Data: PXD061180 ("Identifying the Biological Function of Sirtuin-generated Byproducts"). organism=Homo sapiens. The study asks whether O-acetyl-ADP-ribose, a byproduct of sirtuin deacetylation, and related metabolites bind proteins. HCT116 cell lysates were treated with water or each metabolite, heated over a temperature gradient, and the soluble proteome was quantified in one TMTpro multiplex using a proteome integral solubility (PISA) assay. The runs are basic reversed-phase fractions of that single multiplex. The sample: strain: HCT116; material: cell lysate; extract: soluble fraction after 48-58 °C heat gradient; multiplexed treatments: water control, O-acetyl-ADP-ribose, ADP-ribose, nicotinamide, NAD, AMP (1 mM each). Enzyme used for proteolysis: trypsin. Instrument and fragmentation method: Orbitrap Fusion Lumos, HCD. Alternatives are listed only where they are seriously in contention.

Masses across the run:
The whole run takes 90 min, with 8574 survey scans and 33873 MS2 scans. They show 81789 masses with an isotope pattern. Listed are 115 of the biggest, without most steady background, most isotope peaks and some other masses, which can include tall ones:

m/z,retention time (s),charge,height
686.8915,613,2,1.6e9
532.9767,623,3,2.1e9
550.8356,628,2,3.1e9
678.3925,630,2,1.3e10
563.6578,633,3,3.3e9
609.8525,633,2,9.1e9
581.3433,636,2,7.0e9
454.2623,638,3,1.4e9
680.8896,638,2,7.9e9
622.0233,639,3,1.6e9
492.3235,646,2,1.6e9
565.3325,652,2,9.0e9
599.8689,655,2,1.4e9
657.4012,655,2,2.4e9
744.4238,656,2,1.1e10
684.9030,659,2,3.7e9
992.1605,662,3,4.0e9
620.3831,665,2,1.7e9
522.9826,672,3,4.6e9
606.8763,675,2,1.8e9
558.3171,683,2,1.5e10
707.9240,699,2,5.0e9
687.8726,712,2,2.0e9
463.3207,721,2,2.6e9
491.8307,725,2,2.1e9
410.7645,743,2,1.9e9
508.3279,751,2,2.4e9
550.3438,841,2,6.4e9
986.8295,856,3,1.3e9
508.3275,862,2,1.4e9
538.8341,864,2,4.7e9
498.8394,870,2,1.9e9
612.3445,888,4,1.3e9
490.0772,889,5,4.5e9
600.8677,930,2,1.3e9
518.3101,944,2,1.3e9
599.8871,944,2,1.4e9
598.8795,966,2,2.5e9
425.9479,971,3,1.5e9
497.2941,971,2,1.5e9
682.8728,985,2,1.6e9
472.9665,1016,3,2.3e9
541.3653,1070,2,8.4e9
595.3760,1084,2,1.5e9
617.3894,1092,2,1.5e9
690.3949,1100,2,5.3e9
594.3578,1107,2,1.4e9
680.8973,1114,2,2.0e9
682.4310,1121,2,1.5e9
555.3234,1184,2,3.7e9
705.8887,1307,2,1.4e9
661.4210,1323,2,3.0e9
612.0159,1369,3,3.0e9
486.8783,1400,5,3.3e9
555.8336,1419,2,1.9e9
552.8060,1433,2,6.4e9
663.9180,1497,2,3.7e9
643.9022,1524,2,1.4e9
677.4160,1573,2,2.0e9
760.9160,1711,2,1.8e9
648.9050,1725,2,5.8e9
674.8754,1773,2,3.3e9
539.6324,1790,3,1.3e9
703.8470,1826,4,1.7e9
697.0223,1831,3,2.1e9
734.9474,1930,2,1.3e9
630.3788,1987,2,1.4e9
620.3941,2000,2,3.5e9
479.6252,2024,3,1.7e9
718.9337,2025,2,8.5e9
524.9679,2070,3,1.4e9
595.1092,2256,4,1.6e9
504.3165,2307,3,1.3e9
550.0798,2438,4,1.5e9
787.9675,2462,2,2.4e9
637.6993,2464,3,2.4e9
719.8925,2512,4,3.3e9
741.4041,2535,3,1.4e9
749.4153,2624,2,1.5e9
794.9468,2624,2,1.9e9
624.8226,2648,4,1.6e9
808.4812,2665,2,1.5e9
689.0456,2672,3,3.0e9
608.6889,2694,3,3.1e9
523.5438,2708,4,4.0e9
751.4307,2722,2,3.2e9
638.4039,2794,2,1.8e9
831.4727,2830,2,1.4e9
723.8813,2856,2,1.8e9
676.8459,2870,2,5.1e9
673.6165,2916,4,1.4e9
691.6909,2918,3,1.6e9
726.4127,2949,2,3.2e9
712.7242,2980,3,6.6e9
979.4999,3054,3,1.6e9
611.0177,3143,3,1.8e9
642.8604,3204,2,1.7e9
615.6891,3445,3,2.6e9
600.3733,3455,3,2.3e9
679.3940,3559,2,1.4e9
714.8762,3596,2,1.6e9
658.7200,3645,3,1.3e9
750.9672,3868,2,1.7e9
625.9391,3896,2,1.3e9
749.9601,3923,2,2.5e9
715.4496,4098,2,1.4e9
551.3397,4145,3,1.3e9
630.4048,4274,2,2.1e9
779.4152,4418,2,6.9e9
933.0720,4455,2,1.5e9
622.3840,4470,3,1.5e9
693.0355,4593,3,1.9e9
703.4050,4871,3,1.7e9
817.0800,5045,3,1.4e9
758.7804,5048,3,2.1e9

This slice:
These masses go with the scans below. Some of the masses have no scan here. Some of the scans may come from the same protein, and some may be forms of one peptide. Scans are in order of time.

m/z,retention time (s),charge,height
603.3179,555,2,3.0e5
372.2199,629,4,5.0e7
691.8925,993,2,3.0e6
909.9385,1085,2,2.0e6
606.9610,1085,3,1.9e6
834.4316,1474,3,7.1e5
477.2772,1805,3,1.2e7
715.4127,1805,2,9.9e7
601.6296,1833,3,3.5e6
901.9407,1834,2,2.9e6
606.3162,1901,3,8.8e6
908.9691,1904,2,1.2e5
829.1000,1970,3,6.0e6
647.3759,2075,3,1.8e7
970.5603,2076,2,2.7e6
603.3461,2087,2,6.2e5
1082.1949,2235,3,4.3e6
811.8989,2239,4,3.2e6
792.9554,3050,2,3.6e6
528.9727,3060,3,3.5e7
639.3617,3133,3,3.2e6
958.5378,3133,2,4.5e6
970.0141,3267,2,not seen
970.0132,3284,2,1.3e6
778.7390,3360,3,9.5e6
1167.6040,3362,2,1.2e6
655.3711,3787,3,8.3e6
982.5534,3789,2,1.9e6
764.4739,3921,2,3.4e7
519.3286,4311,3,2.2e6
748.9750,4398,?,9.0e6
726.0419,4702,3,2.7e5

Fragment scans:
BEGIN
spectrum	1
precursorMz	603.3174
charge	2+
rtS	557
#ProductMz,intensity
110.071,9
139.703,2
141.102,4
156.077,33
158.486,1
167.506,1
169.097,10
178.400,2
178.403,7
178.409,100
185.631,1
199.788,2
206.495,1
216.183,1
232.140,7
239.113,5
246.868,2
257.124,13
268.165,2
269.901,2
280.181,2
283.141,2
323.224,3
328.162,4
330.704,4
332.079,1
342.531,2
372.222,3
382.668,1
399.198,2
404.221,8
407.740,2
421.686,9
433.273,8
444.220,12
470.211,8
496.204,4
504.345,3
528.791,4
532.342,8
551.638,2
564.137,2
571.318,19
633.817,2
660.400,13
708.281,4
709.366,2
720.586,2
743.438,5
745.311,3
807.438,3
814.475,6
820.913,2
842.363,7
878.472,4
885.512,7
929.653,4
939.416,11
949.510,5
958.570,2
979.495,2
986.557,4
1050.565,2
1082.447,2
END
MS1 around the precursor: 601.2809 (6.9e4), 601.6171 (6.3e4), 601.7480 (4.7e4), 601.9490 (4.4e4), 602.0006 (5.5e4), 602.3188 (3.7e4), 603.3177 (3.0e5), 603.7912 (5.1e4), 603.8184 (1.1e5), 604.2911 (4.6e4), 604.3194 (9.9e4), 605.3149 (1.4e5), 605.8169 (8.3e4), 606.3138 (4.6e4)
Peak annotations: 110.071 -> Imm-H; 156.077 -> y1; 239.113 -> y2-H2O; 257.124 -> y2; 328.162 -> y3; 399.198 -> y4; 433.273 -> b1; 504.345 -> a2; 532.342 -> b2; 571.318 -> precursor-CH4SO++; 660.400 -> b3; 709.366 -> y7-CH4SO; 743.438 -> b4-CH4SO; 807.438 -> b4; 814.475 -> b5-CH4SO; 878.472 -> b5; 885.512 -> b6-CH4SO; 949.510 -> b6; 986.557 -> b7-CH4SO; 1050.565 -> b7
Putative peptide: [TMTpro]-QVQM[Oxidation]AATH (confident)
Protein: Transcription initiation factor IIB (GTF2B, Q00403)

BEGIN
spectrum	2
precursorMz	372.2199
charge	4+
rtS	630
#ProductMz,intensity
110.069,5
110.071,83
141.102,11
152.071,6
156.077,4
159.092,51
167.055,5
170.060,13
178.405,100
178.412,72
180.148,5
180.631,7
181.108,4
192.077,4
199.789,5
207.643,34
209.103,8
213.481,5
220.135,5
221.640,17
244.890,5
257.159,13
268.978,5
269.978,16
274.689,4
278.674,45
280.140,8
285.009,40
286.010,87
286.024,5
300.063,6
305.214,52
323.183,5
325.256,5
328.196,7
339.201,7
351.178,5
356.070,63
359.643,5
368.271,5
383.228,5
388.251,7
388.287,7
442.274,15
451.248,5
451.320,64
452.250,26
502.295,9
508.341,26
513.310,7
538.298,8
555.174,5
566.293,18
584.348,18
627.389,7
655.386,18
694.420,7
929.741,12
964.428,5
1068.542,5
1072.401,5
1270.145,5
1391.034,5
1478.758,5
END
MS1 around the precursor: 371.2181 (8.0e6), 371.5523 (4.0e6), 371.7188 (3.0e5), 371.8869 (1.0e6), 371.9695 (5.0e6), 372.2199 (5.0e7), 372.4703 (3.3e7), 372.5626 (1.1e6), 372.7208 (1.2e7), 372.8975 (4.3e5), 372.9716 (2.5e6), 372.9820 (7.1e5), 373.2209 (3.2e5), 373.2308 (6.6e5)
Peak annotations: 110.071 -> Imm-H; 159.092 -> Imm-W; 221.640 -> b1++; 257.159 -> b2++; 280.140 -> int. AAH; 305.214 -> tag ion; 328.196 -> b4++; 339.201 -> y3-NH3++; 351.178 -> int. AAAH; 442.274 -> b1; 451.320 -> y1; 508.341 -> y2; 513.310 -> b2; 584.348 -> b3; 627.389 -> a4; 655.386 -> b4; 694.420 -> y3
Putative peptide: [TMTpro]-HAAAHWGK[TMTpro] (confident)
Protein: Protein phosphatase 1 regulatory subunit 12A (PPP1R12A, O14974)

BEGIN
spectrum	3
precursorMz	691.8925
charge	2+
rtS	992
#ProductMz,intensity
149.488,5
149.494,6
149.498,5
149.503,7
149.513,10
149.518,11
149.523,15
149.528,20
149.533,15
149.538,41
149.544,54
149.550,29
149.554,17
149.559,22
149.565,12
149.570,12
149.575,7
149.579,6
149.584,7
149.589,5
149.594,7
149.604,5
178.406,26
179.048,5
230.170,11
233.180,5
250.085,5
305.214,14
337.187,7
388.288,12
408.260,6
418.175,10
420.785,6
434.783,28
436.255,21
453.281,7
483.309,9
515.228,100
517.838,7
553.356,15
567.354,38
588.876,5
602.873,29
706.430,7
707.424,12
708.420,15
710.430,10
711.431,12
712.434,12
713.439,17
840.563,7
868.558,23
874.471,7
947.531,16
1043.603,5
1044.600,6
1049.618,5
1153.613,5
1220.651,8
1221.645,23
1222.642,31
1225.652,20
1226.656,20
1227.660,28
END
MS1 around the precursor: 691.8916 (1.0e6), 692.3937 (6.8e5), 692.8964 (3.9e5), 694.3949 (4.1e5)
Peak annotations: 179.048 -> y1; 250.085 -> y2; 305.214 -> tag ion; 337.187 -> int. PPAA; 408.260 -> a1; 418.175 -> y4; 436.255 -> b1; 515.228 -> y5; 567.354 -> b5++; 602.873 -> b6++; 840.563 -> a2; 868.558 -> b2; 947.531 -> y6
Putative peptide: [TMTpro]-MK[TMTpro]PPAAC[Carbamidomethyl] (fairly confident)
Protein: Thimet oligopeptidase (THOP1, P52888)

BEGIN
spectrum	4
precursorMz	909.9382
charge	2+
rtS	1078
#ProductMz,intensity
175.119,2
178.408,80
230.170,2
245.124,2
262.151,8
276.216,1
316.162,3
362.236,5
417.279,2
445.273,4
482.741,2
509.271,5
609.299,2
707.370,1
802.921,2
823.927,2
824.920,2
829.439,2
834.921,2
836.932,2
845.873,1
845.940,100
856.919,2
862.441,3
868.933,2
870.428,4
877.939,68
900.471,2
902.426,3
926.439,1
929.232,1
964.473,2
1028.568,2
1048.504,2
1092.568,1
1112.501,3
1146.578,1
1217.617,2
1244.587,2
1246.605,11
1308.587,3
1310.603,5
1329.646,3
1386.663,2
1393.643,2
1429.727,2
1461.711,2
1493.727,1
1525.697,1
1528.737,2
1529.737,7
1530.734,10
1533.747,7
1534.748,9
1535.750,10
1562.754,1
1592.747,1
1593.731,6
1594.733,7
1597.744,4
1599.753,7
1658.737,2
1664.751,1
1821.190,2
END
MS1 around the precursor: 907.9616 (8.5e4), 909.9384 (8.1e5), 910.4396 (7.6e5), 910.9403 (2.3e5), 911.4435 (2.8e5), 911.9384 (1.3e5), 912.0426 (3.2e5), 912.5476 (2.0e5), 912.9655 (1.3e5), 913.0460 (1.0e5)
Peak annotations: 175.119 -> y1; 245.124 -> y2-NH3; 262.151 -> y2; 362.236 -> b1; 445.273 -> b2-CH4SO; 509.271 -> b2; 609.299 -> y5; 707.370 -> b4; 829.439 -> b6-CH4SO; 862.441 -> y8-CH4SO; 877.939 -> precursor-CH4SO++; 900.471 -> b7-CH4SO; 926.439 -> y8; 964.473 -> b7; 1048.504 -> y10-CH4SO; 1112.501 -> y10; 1146.578 -> b9-CH4SO; 1217.617 -> b10-CH4SO; 1246.605 -> y12-CH4SO; 1310.603 -> y12; 1393.643 -> y13-CH4SO; 1493.727 -> b12-CH4SO
Putative peptide: [TMTpro]-GM[Oxidation]PTGEAM[Oxidation]VAFESR (fairly confident)
Protein: RNA-binding protein 12 (RBM12, Q9NTZ6)

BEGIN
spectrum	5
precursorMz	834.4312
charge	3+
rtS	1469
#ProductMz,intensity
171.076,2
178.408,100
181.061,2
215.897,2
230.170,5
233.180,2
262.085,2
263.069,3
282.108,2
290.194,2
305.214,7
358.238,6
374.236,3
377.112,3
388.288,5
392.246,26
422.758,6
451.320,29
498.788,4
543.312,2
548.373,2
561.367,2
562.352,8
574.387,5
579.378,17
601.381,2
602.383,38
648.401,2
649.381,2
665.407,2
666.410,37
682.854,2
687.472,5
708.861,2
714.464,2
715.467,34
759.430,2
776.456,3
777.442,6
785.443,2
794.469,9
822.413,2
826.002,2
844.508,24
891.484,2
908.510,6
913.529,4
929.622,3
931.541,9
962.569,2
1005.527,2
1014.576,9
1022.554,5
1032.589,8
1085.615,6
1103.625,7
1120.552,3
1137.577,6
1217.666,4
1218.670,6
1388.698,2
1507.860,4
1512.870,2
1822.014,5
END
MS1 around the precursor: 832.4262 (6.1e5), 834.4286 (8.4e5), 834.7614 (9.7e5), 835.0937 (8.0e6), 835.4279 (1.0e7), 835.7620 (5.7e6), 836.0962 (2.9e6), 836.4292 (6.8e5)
Peak annotations: 262.085 -> int. NM[Oxidation]; 263.069 -> int. M[Oxidation]D; 290.194 -> y2++; 305.214 -> tag ion; 377.112 -> int. NM[Oxidation]D; 392.246 -> b1; 451.320 -> y1; 561.367 -> y2-H2O; 562.352 -> y2-NH3; 574.387 -> a3; 579.378 -> y2; 602.383 -> b3; 648.401 -> y3-H2O; 649.381 -> y3-NH3; 666.410 -> y3; 687.472 -> a4; 715.467 -> b4; 776.456 -> y4-H2O; 777.442 -> y4-NH3; 794.469 -> y4; 844.508 -> b5; 891.484 -> y5-NH3; 908.510 -> y5; 913.529 -> b6-H2O; 931.541 -> b6; 1005.527 -> y6-NH3; 1014.576 -> b7-H2O; 1022.554 -> y6; 1032.589 -> b7; 1085.615 -> b8-H2O; 1103.625 -> b8; 1120.552 -> y7-NH3; 1137.577 -> y7; 1217.666 -> b9; 1218.670 -> b9 M+1
Putative peptide: [TMTpro]-SPLIESTANM[Oxidation]DNNQSQK[TMTpro] (confident)
Protein: Protein phosphatase 1 regulatory subunit 12A (PPP1R12A, O14974)

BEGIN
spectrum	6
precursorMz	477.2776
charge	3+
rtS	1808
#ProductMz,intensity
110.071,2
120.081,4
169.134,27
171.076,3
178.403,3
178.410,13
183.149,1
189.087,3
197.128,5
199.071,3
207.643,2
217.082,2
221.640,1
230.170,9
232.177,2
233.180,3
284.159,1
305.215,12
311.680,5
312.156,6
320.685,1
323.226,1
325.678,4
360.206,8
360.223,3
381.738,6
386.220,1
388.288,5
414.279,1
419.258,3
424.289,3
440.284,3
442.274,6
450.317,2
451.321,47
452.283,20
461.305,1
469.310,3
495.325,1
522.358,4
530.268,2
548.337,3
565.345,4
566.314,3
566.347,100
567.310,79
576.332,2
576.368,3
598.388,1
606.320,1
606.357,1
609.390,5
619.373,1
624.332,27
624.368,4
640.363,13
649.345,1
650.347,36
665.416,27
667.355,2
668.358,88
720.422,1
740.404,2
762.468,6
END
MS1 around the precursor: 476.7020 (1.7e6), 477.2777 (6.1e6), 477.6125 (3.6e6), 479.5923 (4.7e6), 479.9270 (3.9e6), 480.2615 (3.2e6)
Peak annotations: 120.081 -> Imm-F; 169.134 -> int. PV-CO; 189.087 -> int. DT-CO; 197.128 -> int. PV; 199.071 -> int. DT-H2O; 217.082 -> int. DT; 305.215 -> tag ion; 312.156 -> int. PVD; 381.738 -> y4++; 424.289 -> a1; 451.321 -> y1; 452.283 -> b1; 548.337 -> y2-H2O; 566.347 -> y2; 567.310 -> b2; 640.363 -> a3; 650.347 -> b3-H2O; 665.416 -> y3; 668.358 -> b3; 762.468 -> y4
Putative peptide: [TMTpro]-FDTPVDK[TMTpro] (confident)
Protein: Transcription initiation factor IIB (GTF2B, Q00403)

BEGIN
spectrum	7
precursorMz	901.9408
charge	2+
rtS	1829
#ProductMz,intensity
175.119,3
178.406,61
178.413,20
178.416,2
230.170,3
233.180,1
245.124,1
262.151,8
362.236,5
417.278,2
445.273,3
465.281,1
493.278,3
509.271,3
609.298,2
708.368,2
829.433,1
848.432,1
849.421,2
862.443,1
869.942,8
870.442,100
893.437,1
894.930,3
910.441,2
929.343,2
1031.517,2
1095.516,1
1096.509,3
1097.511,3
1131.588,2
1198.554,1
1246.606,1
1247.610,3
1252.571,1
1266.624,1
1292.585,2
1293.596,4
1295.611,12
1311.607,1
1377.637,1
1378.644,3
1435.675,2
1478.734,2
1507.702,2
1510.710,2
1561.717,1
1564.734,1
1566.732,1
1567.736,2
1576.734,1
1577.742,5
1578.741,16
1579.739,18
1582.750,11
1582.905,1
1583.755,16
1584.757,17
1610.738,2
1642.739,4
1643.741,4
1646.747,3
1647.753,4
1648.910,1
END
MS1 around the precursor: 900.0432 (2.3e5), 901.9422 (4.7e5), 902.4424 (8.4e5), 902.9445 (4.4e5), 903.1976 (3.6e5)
Relative to scan 4, the neutral mass is about 15.99 Da lighter. Recurring here: scan 4's b1, b2, y1, y2 and y5. Shifted by that mass: that scan's y8 to 910.441, y10 to 1096.509.
Peak annotations: 175.119 -> y1; 245.124 -> y2-NH3; 262.151 -> y2; 362.236 -> b1; 445.273 -> b2-CH4SO; 509.271 -> b2; 609.298 -> y5; 708.368 -> y6; 829.433 -> b6-CH4SO; 869.942 -> precursor-CH4SO++; 893.437 -> b6; 910.441 -> y8; 1031.517 -> b8-CH4SO; 1095.516 -> b8; 1096.509 -> y10; 1097.511 -> y10 M+1; 1247.610 -> b10-H2O; 1610.738 -> b13-H2O
Putative peptide: [TMTpro]-GM[Oxidation]PTGEAMVAFESR (fairly confident)
Protein: RNA-binding protein 12 (RBM12, Q9NTZ6)

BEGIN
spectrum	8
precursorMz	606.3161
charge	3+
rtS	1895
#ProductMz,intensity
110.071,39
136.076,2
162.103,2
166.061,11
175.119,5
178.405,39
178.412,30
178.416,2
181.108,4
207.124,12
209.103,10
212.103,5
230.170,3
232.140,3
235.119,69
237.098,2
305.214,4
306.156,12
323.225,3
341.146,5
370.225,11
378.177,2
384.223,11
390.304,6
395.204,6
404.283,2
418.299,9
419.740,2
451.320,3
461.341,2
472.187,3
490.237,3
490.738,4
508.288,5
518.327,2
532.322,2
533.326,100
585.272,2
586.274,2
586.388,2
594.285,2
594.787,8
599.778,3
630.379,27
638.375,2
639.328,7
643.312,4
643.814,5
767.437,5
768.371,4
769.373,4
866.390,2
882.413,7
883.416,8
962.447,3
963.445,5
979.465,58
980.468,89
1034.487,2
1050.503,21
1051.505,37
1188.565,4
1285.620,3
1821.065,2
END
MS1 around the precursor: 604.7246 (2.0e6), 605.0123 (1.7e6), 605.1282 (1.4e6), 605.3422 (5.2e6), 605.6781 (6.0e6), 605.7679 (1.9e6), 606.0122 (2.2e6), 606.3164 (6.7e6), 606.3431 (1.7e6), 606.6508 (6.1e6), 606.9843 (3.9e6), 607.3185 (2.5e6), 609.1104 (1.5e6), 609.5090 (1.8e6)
Peak annotations: 110.071 -> Imm-H; 136.076 -> Imm-Y; 175.119 -> y1; 181.108 -> int. HA-CO; 207.124 -> int. PH-CO; 209.103 -> int. HA; 212.103 -> int. PN; 232.140 -> y2; 235.119 -> int. PH; 305.214 -> tag ion; 306.156 -> int. PHA; 341.146 -> int. PNE; 378.177 -> y3-NH3; 384.223 -> b4++; 390.304 -> a1; 395.204 -> y3; 418.299 -> b1; 419.740 -> b5++; 472.187 -> int. PNEM; 490.237 -> y8++; 508.288 -> y4; 533.326 -> b2; 585.272 -> int. PNEML; 594.285 -> y10++; 630.379 -> b3; 639.328 -> y5; 767.437 -> b4; 768.371 -> y6; 882.413 -> y7; 962.447 -> y8-NH3; 979.465 -> y8; 1050.503 -> y9
Putative peptide: [TMTpro]-IDPHAPNEMLYGR (confident)
Protein: Glutathione S-transferase LANCL1 (LANCL1, O43813)

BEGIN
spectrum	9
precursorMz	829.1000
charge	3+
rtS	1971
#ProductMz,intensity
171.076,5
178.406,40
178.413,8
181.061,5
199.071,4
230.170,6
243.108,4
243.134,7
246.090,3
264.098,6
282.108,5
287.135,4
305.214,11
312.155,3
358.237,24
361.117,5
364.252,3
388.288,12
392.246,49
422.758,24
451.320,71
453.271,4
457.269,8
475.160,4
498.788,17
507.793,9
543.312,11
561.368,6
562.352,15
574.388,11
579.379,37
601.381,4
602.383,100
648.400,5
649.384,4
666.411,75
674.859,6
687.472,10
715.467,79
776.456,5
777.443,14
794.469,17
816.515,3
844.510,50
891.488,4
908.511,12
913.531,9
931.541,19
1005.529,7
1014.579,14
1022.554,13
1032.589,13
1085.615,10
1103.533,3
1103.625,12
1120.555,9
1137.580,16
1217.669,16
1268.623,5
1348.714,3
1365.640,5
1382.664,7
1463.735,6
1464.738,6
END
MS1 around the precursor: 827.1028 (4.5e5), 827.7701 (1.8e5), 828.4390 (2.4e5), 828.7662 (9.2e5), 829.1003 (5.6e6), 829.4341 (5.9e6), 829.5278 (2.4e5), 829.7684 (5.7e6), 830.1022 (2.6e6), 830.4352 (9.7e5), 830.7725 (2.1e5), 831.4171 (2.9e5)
Relative to scan 5, this peptide measures about 15.99 Da lighter. Shared peaks include scan 5's b9, y1, y2, y3, y4, y5, y6 and y7.
Peak annotations: 243.108 -> int. NQ; 243.134 -> int. IE; 246.090 -> int. NM; 287.135 -> int. TAN; 305.214 -> tag ion; 361.117 -> int. NMD; 364.252 -> a1; 392.246 -> b1; 451.320 -> y1; 453.271 -> int. PLIE; 475.160 -> int. NMDN; 561.368 -> y2-H2O; 562.352 -> y2-NH3; 574.388 -> a3; 579.379 -> y2; 602.383 -> b3; 648.400 -> y3-H2O; 649.384 -> y3-NH3; 666.411 -> y3; 687.472 -> a4; 715.467 -> b4; 776.456 -> y4-H2O; 777.443 -> y4-NH3; 794.469 -> y4; 816.515 -> a5; 844.510 -> b5; 891.488 -> y5-NH3; 908.511 -> y5; 913.531 -> b6-H2O; 931.541 -> b6; 1005.529 -> y6-NH3; 1014.579 -> b7-H2O; 1022.554 -> y6; 1032.589 -> b7; 1085.615 -> b8-H2O; 1103.625 -> b8; 1120.555 -> y7-NH3; 1137.580 -> y7; 1217.669 -> b9; 1268.623 -> y8; 1348.714 -> b10; 1365.640 -> y9-NH3; 1382.664 -> y9; 1463.735 -> b11; 1464.738 -> b11 M+1
Putative peptide: [TMTpro]-SPLIESTANMDNNQSQK[TMTpro] (confident)
Protein: Protein phosphatase 1 regulatory subunit 12A (PPP1R12A, O14974)

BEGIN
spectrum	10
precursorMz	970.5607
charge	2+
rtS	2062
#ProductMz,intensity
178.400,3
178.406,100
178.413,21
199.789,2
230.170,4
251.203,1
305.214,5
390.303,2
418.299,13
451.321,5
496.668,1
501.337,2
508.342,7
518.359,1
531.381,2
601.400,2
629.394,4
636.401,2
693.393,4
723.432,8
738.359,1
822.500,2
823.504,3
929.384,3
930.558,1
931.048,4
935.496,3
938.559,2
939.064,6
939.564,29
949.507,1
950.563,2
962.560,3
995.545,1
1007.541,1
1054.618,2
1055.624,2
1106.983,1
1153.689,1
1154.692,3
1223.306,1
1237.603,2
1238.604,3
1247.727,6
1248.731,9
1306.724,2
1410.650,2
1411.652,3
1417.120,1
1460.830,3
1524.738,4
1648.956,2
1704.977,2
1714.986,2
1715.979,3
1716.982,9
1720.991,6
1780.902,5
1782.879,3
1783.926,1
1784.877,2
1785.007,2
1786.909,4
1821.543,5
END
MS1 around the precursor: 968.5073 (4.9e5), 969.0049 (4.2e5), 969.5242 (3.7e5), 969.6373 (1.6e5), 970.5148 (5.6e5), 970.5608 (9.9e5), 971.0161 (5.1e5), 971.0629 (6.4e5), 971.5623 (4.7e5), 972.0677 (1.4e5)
Peak annotations: 305.214 -> tag ion; 390.303 -> a1; 418.299 -> b1; 451.321 -> y1; 501.337 -> b2-CH4SO; 508.342 -> y2; 629.394 -> b3-CH4SO; 636.401 -> y3; 693.393 -> b3; 723.432 -> y4; 822.500 -> y5; 938.559 -> precursor-CH4SO++; 950.563 -> y6; 1054.618 -> b7-CH4SO; 1055.624 -> b7-CH4SO M+1; 1153.689 -> b8-CH4SO; 1247.727 -> y9; 1248.731 -> y9 M+1
Putative peptide: [TMTpro]-LM[Oxidation]QPSLQVSQGK[TMTpro] (fairly confident)
Protein: Glutathione S-transferase LANCL1 (LANCL1, O43813)

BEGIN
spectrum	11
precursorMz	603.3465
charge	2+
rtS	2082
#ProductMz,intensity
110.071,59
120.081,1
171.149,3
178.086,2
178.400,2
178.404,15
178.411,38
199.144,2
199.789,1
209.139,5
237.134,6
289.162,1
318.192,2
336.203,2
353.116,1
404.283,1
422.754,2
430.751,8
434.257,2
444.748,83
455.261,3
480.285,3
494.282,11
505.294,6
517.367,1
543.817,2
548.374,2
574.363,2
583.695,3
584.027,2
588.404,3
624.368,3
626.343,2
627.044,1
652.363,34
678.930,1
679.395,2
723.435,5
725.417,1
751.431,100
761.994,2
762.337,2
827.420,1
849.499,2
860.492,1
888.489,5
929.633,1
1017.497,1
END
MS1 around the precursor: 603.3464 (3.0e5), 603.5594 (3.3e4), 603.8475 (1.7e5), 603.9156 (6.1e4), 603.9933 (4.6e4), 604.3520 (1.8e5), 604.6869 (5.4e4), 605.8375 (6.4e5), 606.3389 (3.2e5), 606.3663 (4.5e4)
Peak annotations: 110.071 -> Imm-H; 120.081 -> Imm-F; 171.149 -> int. VV-CO; 199.144 -> int. VV; 209.139 -> int. VH-CO; 237.134 -> int. VH; 336.203 -> int. VHV; 434.257 -> b1; 444.748 -> b5++; 455.261 -> y4; 494.282 -> b6++; 505.294 -> b2; 543.817 -> b7++; 624.368 -> a3; 652.363 -> b3; 723.435 -> a4; 751.431 -> b4; 860.492 -> a5; 888.489 -> b5
Putative peptide: [TMTpro]-EAFVHVVT (confident)
Protein: RNA-binding protein 12 (RBM12, Q9NTZ6)

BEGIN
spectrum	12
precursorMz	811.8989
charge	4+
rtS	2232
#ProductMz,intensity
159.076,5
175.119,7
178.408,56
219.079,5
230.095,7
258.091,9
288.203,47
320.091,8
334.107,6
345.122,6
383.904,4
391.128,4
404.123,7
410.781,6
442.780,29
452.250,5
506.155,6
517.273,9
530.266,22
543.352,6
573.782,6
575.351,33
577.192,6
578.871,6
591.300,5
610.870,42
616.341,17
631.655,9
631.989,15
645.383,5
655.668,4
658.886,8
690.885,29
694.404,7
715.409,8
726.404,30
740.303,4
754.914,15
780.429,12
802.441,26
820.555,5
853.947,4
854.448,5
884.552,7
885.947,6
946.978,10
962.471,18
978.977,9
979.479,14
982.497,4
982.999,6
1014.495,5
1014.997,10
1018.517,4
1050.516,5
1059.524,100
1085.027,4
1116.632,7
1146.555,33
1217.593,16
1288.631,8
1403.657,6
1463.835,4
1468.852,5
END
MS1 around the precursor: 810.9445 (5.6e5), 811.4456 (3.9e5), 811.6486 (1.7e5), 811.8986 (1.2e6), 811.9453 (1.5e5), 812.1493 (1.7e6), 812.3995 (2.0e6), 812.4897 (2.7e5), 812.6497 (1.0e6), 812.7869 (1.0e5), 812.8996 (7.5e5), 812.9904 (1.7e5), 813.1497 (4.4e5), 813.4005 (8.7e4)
Peak annotations: 159.076 -> int. AS; 175.119 -> y1; 219.079 -> int. M[Oxidation]A; 230.095 -> int. PC[Carbamidomethyl]-CO; 258.091 -> int. PC[Carbamidomethyl]; 288.203 -> y2; 320.091 -> int. GDM[Oxidation]; 334.107 -> int. DM[Oxidation]A; 345.122 -> int. SPC[Carbamidomethyl]; 391.128 -> int. AGDM[Oxidation]; 404.123 -> int. C[Carbamidomethyl]AGD; 442.780 -> b2++; 452.250 -> b1; 517.273 -> y4; 530.266 -> y9++; 573.782 -> y10++; 575.351 -> b5++; 610.870 -> b6++; 616.341 -> y5; 690.885 -> b7++; 715.409 -> y6; 726.404 -> b8++; 754.914 -> b9++; 802.441 -> y7; 820.555 -> b2-CH4SO; 884.552 -> b2; 885.947 -> b11++; 962.471 -> y8; 978.977 -> b13++; 979.479 -> b13++ M+1; 1014.495 -> b14++; 1014.997 -> b14++ M+1; 1059.524 -> y9; 1085.027 -> b16-NH3++; 1146.555 -> y10; 1217.593 -> y11; 1288.631 -> y12; 1403.657 -> y13
Putative peptide: [TMTpro]-M[Oxidation]K[TMTpro]PPAAC[Carbamidomethyl]AGDM[Oxidation]ADAASPC[Carbamidomethyl]SVVNDLR (confident)
Protein: Thimet oligopeptidase (THOP1, P52888)

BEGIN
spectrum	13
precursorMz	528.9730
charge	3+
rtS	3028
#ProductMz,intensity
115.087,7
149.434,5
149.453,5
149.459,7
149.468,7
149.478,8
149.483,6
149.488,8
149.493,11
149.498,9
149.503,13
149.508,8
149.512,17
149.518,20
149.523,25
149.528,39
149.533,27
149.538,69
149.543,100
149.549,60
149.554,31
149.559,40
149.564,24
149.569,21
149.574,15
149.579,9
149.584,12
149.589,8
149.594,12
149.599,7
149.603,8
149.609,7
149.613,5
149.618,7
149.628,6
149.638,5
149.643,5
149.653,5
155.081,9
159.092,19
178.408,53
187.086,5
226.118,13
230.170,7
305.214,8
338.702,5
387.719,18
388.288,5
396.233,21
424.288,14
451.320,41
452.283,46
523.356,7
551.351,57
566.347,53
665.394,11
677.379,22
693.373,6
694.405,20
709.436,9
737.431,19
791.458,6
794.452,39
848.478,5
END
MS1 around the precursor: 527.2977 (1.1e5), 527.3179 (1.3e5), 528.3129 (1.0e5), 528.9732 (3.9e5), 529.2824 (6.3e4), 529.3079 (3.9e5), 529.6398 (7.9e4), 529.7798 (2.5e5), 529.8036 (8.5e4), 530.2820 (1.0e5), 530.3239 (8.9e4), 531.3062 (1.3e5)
Peak annotations: 159.092 -> Imm-W; 305.214 -> tag ion; 338.702 -> y3-H2O++; 387.719 -> y4-NH3++; 396.233 -> y4++; 424.288 -> a1; 451.320 -> y1; 452.283 -> b1; 523.356 -> a2; 551.351 -> b2; 566.347 -> y2; 677.379 -> y3-NH3; 694.405 -> y3; 709.436 -> a3; 737.431 -> b3; 791.458 -> y4; 794.452 -> b4; 848.478 -> y5
Putative peptide: [TMTpro]-FVWGPQDK[TMTpro] (confident)
Protein: Opioid growth factor receptor (OGFR, Q9NZT2)

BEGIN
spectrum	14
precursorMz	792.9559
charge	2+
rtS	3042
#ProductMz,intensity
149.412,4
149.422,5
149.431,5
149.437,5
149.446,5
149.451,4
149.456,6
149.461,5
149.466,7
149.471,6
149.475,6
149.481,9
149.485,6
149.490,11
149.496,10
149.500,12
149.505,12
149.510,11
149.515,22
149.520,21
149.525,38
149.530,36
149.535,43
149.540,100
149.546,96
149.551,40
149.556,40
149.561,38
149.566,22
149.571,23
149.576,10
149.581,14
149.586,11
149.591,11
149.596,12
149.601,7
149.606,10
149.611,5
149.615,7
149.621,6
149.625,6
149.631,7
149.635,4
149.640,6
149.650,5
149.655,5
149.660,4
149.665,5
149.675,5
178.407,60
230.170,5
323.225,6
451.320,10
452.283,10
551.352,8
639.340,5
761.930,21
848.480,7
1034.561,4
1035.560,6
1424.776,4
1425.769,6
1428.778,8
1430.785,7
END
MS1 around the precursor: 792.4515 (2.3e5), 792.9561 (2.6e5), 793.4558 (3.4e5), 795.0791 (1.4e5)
The same neutral mass as scan 13, at another charge and at about the same time. The peaks in common include scan 13's b1, b2, y1 and y5.
Peak annotations: 451.320 -> y1; 452.283 -> b1; 551.352 -> b2; 848.480 -> y5; 1034.561 -> y6
Putative peptide: [TMTpro]-FVWGPQDK[TMTpro] (fairly confident)
Protein: Opioid growth factor receptor (OGFR, Q9NZT2)

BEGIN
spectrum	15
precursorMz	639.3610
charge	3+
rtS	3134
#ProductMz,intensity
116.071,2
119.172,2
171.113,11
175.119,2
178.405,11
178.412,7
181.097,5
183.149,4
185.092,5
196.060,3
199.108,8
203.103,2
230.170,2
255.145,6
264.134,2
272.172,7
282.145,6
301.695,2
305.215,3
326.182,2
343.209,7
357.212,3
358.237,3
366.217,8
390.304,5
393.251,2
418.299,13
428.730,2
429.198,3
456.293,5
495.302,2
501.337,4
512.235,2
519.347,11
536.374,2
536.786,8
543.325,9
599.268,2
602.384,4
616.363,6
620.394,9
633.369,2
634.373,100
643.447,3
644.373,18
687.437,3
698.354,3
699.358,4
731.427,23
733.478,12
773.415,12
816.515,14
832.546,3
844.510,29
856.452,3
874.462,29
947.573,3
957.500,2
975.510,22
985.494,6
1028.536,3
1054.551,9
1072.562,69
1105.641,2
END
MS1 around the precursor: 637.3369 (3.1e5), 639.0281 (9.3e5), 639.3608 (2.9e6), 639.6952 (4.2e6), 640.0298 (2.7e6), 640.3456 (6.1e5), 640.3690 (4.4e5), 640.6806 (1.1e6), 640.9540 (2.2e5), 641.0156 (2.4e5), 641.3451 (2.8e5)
Peak annotations: 171.113 -> int. PT-CO; 175.119 -> y1; 181.097 -> int. PT-H2O; 185.092 -> int. TT-H2O; 199.108 -> int. PT; 203.103 -> int. TT; 255.145 -> y2-NH3; 272.172 -> y2; 305.215 -> tag ion; 326.182 -> y3-NH3; 343.209 -> y3; 390.304 -> a1; 418.299 -> b1; 428.730 -> y8-H2O++; 429.198 -> int. PTTE; 456.293 -> y4; 501.337 -> b2-H2O; 519.347 -> b2; 536.786 -> y10++; 543.325 -> y5; 616.363 -> b3-H2O; 634.373 -> b3; 644.373 -> y6; 731.427 -> b4; 773.415 -> y7; 816.515 -> a5; 844.510 -> b5; 856.452 -> y8-H2O; 874.462 -> y8; 957.500 -> y9-H2O; 975.510 -> y9; 1054.551 -> y10-H2O; 1072.562 -> y10
Putative peptide: [TMTpro]-LTDPIPTTETSIAPR (confident)
Protein: AP2-associated protein kinase 1 (AAK1, Q2M2I8)

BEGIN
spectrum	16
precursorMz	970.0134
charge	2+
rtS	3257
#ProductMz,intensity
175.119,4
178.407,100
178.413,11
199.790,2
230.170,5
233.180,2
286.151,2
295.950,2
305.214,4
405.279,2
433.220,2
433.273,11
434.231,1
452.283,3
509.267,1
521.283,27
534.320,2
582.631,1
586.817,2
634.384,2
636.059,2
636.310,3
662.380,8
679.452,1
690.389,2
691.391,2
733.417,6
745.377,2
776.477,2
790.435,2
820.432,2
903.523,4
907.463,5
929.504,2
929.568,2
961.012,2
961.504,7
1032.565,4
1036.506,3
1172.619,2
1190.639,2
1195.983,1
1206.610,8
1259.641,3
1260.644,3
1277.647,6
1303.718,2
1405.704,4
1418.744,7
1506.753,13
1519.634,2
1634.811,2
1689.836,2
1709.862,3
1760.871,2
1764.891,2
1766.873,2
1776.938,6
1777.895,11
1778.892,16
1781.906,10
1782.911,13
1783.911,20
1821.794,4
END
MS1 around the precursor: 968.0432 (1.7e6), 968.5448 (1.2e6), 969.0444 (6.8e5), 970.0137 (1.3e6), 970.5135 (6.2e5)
Peak annotations: 175.119 -> y1; 286.151 -> y2-NH3; 305.214 -> tag ion; 405.279 -> a1; 433.220 -> y3-NH3; 433.273 -> b1; 521.283 -> y4; 534.320 -> b2; 634.384 -> a3; 636.310 -> y5; 662.380 -> b3; 733.417 -> b4; 790.435 -> b5; 820.432 -> y7; 903.523 -> b6; 907.463 -> y8; 961.012 -> precursor-H2O++; 961.504 -> precursor-NH3++; 1032.565 -> b7; 1036.506 -> y9; 1172.619 -> b9-H2O; 1190.639 -> b9; 1206.610 -> y11; 1259.641 -> y12-H2O; 1260.644 -> y12-H2O M+1; 1277.647 -> y12; 1303.718 -> b10; 1405.704 -> y13; 1418.744 -> b11; 1506.753 -> y14
Putative peptide: [TMTpro]-QTQAGLESAIDAFQR (confident)
Protein: Rhophilin-2 (RHPN2, Q8IUC4)

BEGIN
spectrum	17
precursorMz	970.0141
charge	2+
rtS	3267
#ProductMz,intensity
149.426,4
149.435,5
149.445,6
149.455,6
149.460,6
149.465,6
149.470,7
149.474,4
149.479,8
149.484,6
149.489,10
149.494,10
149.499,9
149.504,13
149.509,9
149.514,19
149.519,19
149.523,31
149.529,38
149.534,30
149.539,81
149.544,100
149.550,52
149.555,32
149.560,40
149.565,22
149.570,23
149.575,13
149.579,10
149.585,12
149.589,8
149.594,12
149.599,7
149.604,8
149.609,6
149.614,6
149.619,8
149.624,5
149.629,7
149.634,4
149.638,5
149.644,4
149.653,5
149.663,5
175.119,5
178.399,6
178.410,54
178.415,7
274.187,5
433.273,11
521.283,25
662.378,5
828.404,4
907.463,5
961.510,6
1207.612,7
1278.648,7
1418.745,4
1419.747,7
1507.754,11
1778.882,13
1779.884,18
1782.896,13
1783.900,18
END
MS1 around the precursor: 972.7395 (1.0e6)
The same precursor as scan 16 and at about the same time. The peaks in common include that scan's b1, b3, b11, y1, y4 and y8.
Peak annotations: 175.119 -> y1; 433.273 -> b1; 521.283 -> y4; 662.378 -> b3; 907.463 -> y8; 1418.745 -> b11; 1419.747 -> b11 M+1
Putative peptide: [TMTpro]-QTQAGLESAIDAFQR (fairly confident)
Protein: Rhophilin-2 (RHPN2, Q8IUC4)

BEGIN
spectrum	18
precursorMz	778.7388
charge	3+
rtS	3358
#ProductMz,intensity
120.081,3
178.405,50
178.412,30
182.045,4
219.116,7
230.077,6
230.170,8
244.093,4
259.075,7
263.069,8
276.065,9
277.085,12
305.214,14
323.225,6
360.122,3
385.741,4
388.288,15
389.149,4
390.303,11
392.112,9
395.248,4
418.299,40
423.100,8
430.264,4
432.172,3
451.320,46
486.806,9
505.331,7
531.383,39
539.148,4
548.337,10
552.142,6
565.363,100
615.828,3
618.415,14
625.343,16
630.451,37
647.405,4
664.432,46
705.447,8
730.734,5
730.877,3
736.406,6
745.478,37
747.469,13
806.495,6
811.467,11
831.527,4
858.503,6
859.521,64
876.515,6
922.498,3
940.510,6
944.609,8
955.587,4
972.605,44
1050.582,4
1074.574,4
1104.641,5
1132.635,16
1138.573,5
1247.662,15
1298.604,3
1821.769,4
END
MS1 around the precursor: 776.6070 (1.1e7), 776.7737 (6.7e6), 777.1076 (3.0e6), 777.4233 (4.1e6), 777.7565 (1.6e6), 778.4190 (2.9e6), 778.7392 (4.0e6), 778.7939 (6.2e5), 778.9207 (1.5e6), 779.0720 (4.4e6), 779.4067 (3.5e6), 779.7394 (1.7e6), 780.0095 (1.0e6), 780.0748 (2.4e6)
Peak annotations: 230.077 -> int. DN; 259.075 -> int. M[Oxidation]E-H2O; 263.069 -> int. DM[Oxidation]; 276.065 -> int. C[Carbamidomethyl]D; 277.085 -> int. M[Oxidation]E; 305.214 -> tag ion; 389.149 -> int. LC[Carbamidomethyl]D; 390.303 -> a1; 392.112 -> int. DM[Oxidation]E; 418.299 -> b1; 423.100 -> int. C[Carbamidomethyl]DM[Oxidation]; 451.320 -> y1; 531.383 -> b2; 539.148 -> int. DM[Oxidation]EM[Oxidation]; 548.337 -> y2-NH3; 552.142 -> int. C[Carbamidomethyl]DM[Oxidation]E; 565.363 -> y2; 630.451 -> b3; 647.405 -> y3-NH3; 664.432 -> y3; 745.478 -> b4; 747.469 -> y4-CH4SO; 811.467 -> y4; 831.527 -> a5; 859.521 -> b5; 876.515 -> y5-CH4SO; 922.498 -> y5-H2O; 940.510 -> y5; 944.609 -> a6; 955.587 -> b6-NH3; 972.605 -> b6; 1104.641 -> a7; 1132.635 -> b7; 1138.573 -> y7-CH4SO; 1247.662 -> b8; 1298.604 -> y8-CH4SO
Putative peptide: [TMTpro]-ILVDNLC[Carbamidomethyl]DM[Oxidation]EM[Oxidation]VNK[TMTpro] (confident)
Protein: Protein phosphatase 1 regulatory subunit 12A (PPP1R12A, O14974)

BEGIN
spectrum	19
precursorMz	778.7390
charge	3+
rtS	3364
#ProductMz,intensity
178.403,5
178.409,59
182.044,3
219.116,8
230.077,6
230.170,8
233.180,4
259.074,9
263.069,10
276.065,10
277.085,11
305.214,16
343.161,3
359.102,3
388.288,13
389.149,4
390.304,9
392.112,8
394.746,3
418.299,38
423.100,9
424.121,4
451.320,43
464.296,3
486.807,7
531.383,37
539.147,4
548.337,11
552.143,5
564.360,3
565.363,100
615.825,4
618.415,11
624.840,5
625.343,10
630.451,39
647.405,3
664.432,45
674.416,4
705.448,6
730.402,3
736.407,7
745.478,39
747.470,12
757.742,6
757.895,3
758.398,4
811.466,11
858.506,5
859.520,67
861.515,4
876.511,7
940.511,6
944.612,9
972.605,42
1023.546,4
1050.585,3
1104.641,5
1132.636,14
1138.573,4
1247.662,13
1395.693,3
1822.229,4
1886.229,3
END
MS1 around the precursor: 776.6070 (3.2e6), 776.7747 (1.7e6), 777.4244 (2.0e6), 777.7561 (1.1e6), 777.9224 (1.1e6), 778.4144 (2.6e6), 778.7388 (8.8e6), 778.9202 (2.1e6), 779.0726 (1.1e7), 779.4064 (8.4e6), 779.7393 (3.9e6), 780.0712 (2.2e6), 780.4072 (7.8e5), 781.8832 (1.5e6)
The same precursor as scan 18 and at about the same time. Shared peaks include that scan's b6, b7, b8, y1, y2, y3, y4 and y5.
Peak annotations: 230.077 -> int. DN; 259.074 -> int. M[Oxidation]E-H2O; 263.069 -> int. DM[Oxidation]; 276.065 -> int. C[Carbamidomethyl]D; 277.085 -> int. M[Oxidation]E; 305.214 -> tag ion; 343.161 -> int. DNL; 389.149 -> int. LC[Carbamidomethyl]D; 390.304 -> a1; 392.112 -> int. DM[Oxidation]E; 418.299 -> b1; 423.100 -> int. C[Carbamidomethyl]DM[Oxidation]; 424.121 -> int. M[Oxidation]EM[Oxidation]; 451.320 -> y1; 531.383 -> b2; 539.147 -> int. DM[Oxidation]EM[Oxidation]; 548.337 -> y2-NH3; 552.143 -> int. C[Carbamidomethyl]DM[Oxidation]E; 565.363 -> y2; 630.451 -> b3; 647.405 -> y3-NH3; 664.432 -> y3; 745.478 -> b4; 747.470 -> y4-CH4SO; 811.466 -> y4; 859.520 -> b5; 876.511 -> y5-CH4SO; 940.511 -> y5; 944.612 -> a6; 972.605 -> b6; 1023.546 -> y6-CH4SO; 1104.641 -> a7; 1132.636 -> b7; 1138.573 -> y7-CH4SO; 1247.662 -> b8
Putative peptide: [TMTpro]-ILVDNLC[Carbamidomethyl]DM[Oxidation]EM[Oxidation]VNK[TMTpro] (confident)
Protein: Protein phosphatase 1 regulatory subunit 12A (PPP1R12A, O14974)

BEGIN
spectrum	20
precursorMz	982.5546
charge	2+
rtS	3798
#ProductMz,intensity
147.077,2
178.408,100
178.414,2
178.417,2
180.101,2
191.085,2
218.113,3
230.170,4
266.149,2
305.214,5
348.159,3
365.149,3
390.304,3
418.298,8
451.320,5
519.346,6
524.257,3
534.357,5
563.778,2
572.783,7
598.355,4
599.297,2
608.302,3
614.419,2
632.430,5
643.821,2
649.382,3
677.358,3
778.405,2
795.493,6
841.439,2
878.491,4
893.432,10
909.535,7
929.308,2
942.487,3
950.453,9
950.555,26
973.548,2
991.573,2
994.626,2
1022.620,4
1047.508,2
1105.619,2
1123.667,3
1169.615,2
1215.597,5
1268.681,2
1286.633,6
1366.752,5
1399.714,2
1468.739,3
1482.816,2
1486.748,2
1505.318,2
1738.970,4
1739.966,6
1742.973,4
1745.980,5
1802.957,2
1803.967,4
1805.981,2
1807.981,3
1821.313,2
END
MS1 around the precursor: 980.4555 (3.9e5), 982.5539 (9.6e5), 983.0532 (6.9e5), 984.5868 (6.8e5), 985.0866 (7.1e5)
Peak annotations: 305.214 -> tag ion; 390.304 -> a1; 418.298 -> b1; 451.320 -> y1; 519.346 -> b2; 534.357 -> y2-CH4SO; 598.355 -> y2; 614.419 -> b3-H2O; 632.430 -> b3; 649.382 -> y3-CH4SO; 795.493 -> b4; 841.439 -> y4; 878.491 -> y5-CH4SO; 909.535 -> b5; 942.487 -> y5; 950.555 -> precursor-CH4SO++; 973.548 -> precursor-H2O++; 991.573 -> y6-CH4SO; 994.626 -> a6; 1022.620 -> b6; 1105.619 -> y7-CH4SO; 1123.667 -> b7; 1169.615 -> y7; 1268.681 -> y8-CH4SO; 1366.752 -> b9; 1482.816 -> y10-CH4SO
Putative peptide: [TMTpro]-LTLYNLTQDM[Oxidation]K[TMTpro] (confident)
Protein: Glutathione S-transferase LANCL1 (LANCL1, O43813)

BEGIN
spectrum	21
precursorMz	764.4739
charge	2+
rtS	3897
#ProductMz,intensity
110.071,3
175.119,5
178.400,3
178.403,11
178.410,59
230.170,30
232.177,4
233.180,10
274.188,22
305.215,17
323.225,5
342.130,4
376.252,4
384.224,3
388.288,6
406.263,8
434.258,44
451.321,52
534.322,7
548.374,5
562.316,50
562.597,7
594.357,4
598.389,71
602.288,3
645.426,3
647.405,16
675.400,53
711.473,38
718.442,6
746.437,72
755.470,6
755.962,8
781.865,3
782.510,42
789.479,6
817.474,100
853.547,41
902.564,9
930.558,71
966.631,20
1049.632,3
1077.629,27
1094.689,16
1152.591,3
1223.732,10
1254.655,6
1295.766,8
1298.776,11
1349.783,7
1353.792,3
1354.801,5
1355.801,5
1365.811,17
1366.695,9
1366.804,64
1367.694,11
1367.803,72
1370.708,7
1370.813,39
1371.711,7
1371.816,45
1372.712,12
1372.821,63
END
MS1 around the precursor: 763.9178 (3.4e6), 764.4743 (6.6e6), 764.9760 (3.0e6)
Peak annotations: 305.215 -> tag ion; 384.224 -> int. QLAA; 406.263 -> a1; 434.258 -> b1; 451.321 -> y1; 534.322 -> a2; 562.316 -> b2; 598.389 -> y2; 647.405 -> a3; 675.400 -> b3; 711.473 -> y3; 718.442 -> a4; 746.437 -> b4; 755.470 -> precursor-H2O++; 755.962 -> precursor-NH3++; 782.510 -> y4; 789.479 -> a5; 817.474 -> b5; 853.547 -> y5; 902.564 -> a6; 930.558 -> b6; 966.631 -> y6; 1049.632 -> a7; 1077.629 -> b7; 1094.689 -> y7
Putative peptide: [TMTpro]-EQLAAIFK[TMTpro] (confident)
Protein: Matrix-remodeling-associated protein 7 (MXRA7, P84157)

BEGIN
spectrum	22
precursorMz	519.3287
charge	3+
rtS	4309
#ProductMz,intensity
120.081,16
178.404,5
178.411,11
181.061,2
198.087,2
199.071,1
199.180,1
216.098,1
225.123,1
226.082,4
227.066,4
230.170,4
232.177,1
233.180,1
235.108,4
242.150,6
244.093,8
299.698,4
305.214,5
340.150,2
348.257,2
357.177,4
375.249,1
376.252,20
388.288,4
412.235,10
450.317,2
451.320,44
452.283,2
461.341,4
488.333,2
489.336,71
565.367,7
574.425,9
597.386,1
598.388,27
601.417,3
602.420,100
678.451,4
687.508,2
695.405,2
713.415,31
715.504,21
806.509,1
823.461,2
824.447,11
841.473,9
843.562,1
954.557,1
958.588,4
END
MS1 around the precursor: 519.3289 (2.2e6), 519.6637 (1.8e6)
Peak annotations: 120.081 -> Imm-F; 216.098 -> int. QD-CO; 242.150 -> int. IQ; 244.093 -> int. QD; 299.698 -> y2++; 305.214 -> tag ion; 348.257 -> a1; 357.177 -> int. IQD; 376.252 -> b1; 412.235 -> y4-H2O++; 451.320 -> y1; 461.341 -> a2; 489.336 -> b2; 574.425 -> a3; 598.388 -> y2; 602.420 -> b3; 687.508 -> a4; 695.405 -> y3-H2O; 713.415 -> y3; 715.504 -> b4; 823.461 -> y4-H2O; 824.447 -> y4-NH3; 841.473 -> y4; 843.562 -> b5; 954.557 -> y5; 958.588 -> b6
Putative peptide: [TMTpro]-ALIIQDFK[TMTpro] (confident)
Protein: Probable arginine--tRNA ligase, mitochondrial (RARS2, Q5T160)

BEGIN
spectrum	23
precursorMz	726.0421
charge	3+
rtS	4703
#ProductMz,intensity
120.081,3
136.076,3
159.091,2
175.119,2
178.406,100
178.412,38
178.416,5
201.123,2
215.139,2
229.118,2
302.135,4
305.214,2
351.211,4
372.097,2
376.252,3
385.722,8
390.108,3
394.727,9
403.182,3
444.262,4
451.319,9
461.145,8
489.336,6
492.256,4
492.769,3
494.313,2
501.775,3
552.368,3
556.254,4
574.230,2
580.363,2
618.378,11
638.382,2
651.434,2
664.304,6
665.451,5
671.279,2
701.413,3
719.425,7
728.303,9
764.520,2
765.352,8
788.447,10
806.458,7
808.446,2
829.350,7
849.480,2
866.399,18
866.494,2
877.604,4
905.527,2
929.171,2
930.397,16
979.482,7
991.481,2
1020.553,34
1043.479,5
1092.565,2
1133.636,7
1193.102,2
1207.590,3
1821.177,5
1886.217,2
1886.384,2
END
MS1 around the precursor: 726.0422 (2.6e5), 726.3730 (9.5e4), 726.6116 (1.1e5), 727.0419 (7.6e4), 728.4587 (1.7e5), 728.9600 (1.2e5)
Peak annotations: 120.081 -> Imm-F; 175.119 -> y1; 302.135 -> int. SVD; 305.214 -> tag ion; 376.252 -> b1; 403.182 -> int. TSVD; 489.336 -> b2; 492.256 -> y4-CH4SO; 556.254 -> y4; 618.378 -> b3; 664.304 -> y6-CH4SO; 671.279 -> y5; 701.413 -> b4-H2O; 719.425 -> b4; 728.303 -> y6; 765.352 -> y7-CH4SO; 788.447 -> b5-H2O; 806.458 -> b5; 829.350 -> y7; 866.399 -> y8-CH4SO; 905.527 -> b6; 930.397 -> y8; 979.482 -> y9-CH4SO; 1020.553 -> b7; 1043.479 -> y9; 1092.565 -> y10-CH4SO; 1133.636 -> b8; 1207.590 -> y11-CH4SO
Putative peptide: [TMTpro]-ALETSVDLITTGDFM[Oxidation]SR (confident)
Protein: Transcription initiation factor IIB (GTF2B, Q00403)

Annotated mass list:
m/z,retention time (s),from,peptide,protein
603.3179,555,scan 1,[TMTpro]-QVQM[Oxidation]AATH,GTF2B
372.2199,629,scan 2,[TMTpro]-HAAAHWGK[TMTpro],PPP1R12A
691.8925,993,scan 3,[TMTpro]-MK[TMTpro]PPAAC[Carbamidomethyl],THOP1
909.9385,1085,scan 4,[TMTpro]-GM[Oxidation]PTGEAM[Oxidation]VAFESR,RBM12
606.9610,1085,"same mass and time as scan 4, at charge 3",[TMTpro]-GM[Oxidation]PTGEAM[Oxidation]VAFESR,RBM12
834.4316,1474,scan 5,[TMTpro]-SPLIESTANM[Oxidation]DNNQSQK[TMTpro],PPP1R12A
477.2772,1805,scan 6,[TMTpro]-FDTPVDK[TMTpro],GTF2B
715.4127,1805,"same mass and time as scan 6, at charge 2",[TMTpro]-FDTPVDK[TMTpro],GTF2B
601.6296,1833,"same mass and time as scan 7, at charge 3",[TMTpro]-GM[Oxidation]PTGEAMVAFESR,RBM12
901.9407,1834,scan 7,[TMTpro]-GM[Oxidation]PTGEAMVAFESR,RBM12
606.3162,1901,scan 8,[TMTpro]-IDPHAPNEMLYGR,LANCL1
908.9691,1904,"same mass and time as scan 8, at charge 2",[TMTpro]-IDPHAPNEMLYGR,LANCL1
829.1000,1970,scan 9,[TMTpro]-SPLIESTANMDNNQSQK[TMTpro],PPP1R12A
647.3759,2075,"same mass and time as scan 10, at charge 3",[TMTpro]-LM[Oxidation]QPSLQVSQGK[TMTpro],LANCL1
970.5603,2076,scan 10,[TMTpro]-LM[Oxidation]QPSLQVSQGK[TMTpro],LANCL1
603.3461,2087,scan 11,[TMTpro]-EAFVHVVT,RBM12
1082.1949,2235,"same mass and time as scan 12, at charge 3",[TMTpro]-M[Oxidation]K[TMTpro]PPAAC[Carbamidomethyl]AGDM[Oxidation]ADAASPC[Carbamidomethyl]SVVNDLR,THOP1
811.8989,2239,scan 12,[TMTpro]-M[Oxidation]K[TMTpro]PPAAC[Carbamidomethyl]AGDM[Oxidation]ADAASPC[Carbamidomethyl]SVVNDLR,THOP1
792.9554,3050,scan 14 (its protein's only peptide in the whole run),[TMTpro]-FVWGPQDK[TMTpro],OGFR (rests on one peptide)
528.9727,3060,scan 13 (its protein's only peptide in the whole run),[TMTpro]-FVWGPQDK[TMTpro],OGFR (rests on one peptide)
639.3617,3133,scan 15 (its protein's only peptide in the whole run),[TMTpro]-LTDPIPTTETSIAPR,AAK1 (rests on one peptide)
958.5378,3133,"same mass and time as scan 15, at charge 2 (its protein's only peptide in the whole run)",[TMTpro]-LTDPIPTTETSIAPR,AAK1 (rests on one peptide)
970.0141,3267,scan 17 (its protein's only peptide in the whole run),[TMTpro]-QTQAGLESAIDAFQR,RHPN2 (rests on one peptide)
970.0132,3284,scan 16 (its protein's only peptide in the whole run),[TMTpro]-QTQAGLESAIDAFQR,RHPN2 (rests on one peptide)
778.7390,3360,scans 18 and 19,[TMTpro]-ILVDNLC[Carbamidomethyl]DM[Oxidation]EM[Oxidation]VNK[TMTpro],PPP1R12A
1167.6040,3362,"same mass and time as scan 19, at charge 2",[TMTpro]-ILVDNLC[Carbamidomethyl]DM[Oxidation]EM[Oxidation]VNK[TMTpro],PPP1R12A
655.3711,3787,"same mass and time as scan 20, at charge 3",[TMTpro]-LTLYNLTQDM[Oxidation]K[TMTpro],LANCL1
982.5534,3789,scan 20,[TMTpro]-LTLYNLTQDM[Oxidation]K[TMTpro],LANCL1
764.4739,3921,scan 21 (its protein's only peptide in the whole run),[TMTpro]-EQLAAIFK[TMTpro],MXRA7 (rests on one peptide)
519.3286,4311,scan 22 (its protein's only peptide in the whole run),[TMTpro]-ALIIQDFK[TMTpro],RARS2 (rests on one peptide)
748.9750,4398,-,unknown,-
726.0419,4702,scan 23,[TMTpro]-ALETSVDLITTGDFM[Oxidation]SR,GTF2B

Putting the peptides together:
- Scans 1, 6 and 23: 3 peptides of Transcription initiation factor IIB (GTF2B, Q00403). These scans cover residues 201-217, 227-234 and 306-312 of its 316 residues.
- Scans 2, 5, 9, 18 and 19: 3 peptides of Protein phosphatase 1 regulatory subunit 12A (PPP1R12A, O14974). These scans cover residues 237-244, 250-263 and 299-315 of its 1030 residues.
- Scans 3 and 12: 2 peptides of Thimet oligopeptidase (THOP1, P52888). These scans cover residues 1-25 of its 689 residues.
- Scans 4, 7 and 11: 2 peptides of RNA-binding protein 12 (RBM12, Q9NTZ6). These scans cover residues 613-620 and 894-907 of its 932 residues.
- Scans 8, 10 and 20: 3 peptides of Glutathione S-transferase LANCL1 (LANCL1, O43813). These scans cover residues 143-155, 228-239 and 333-343 of its 399 residues.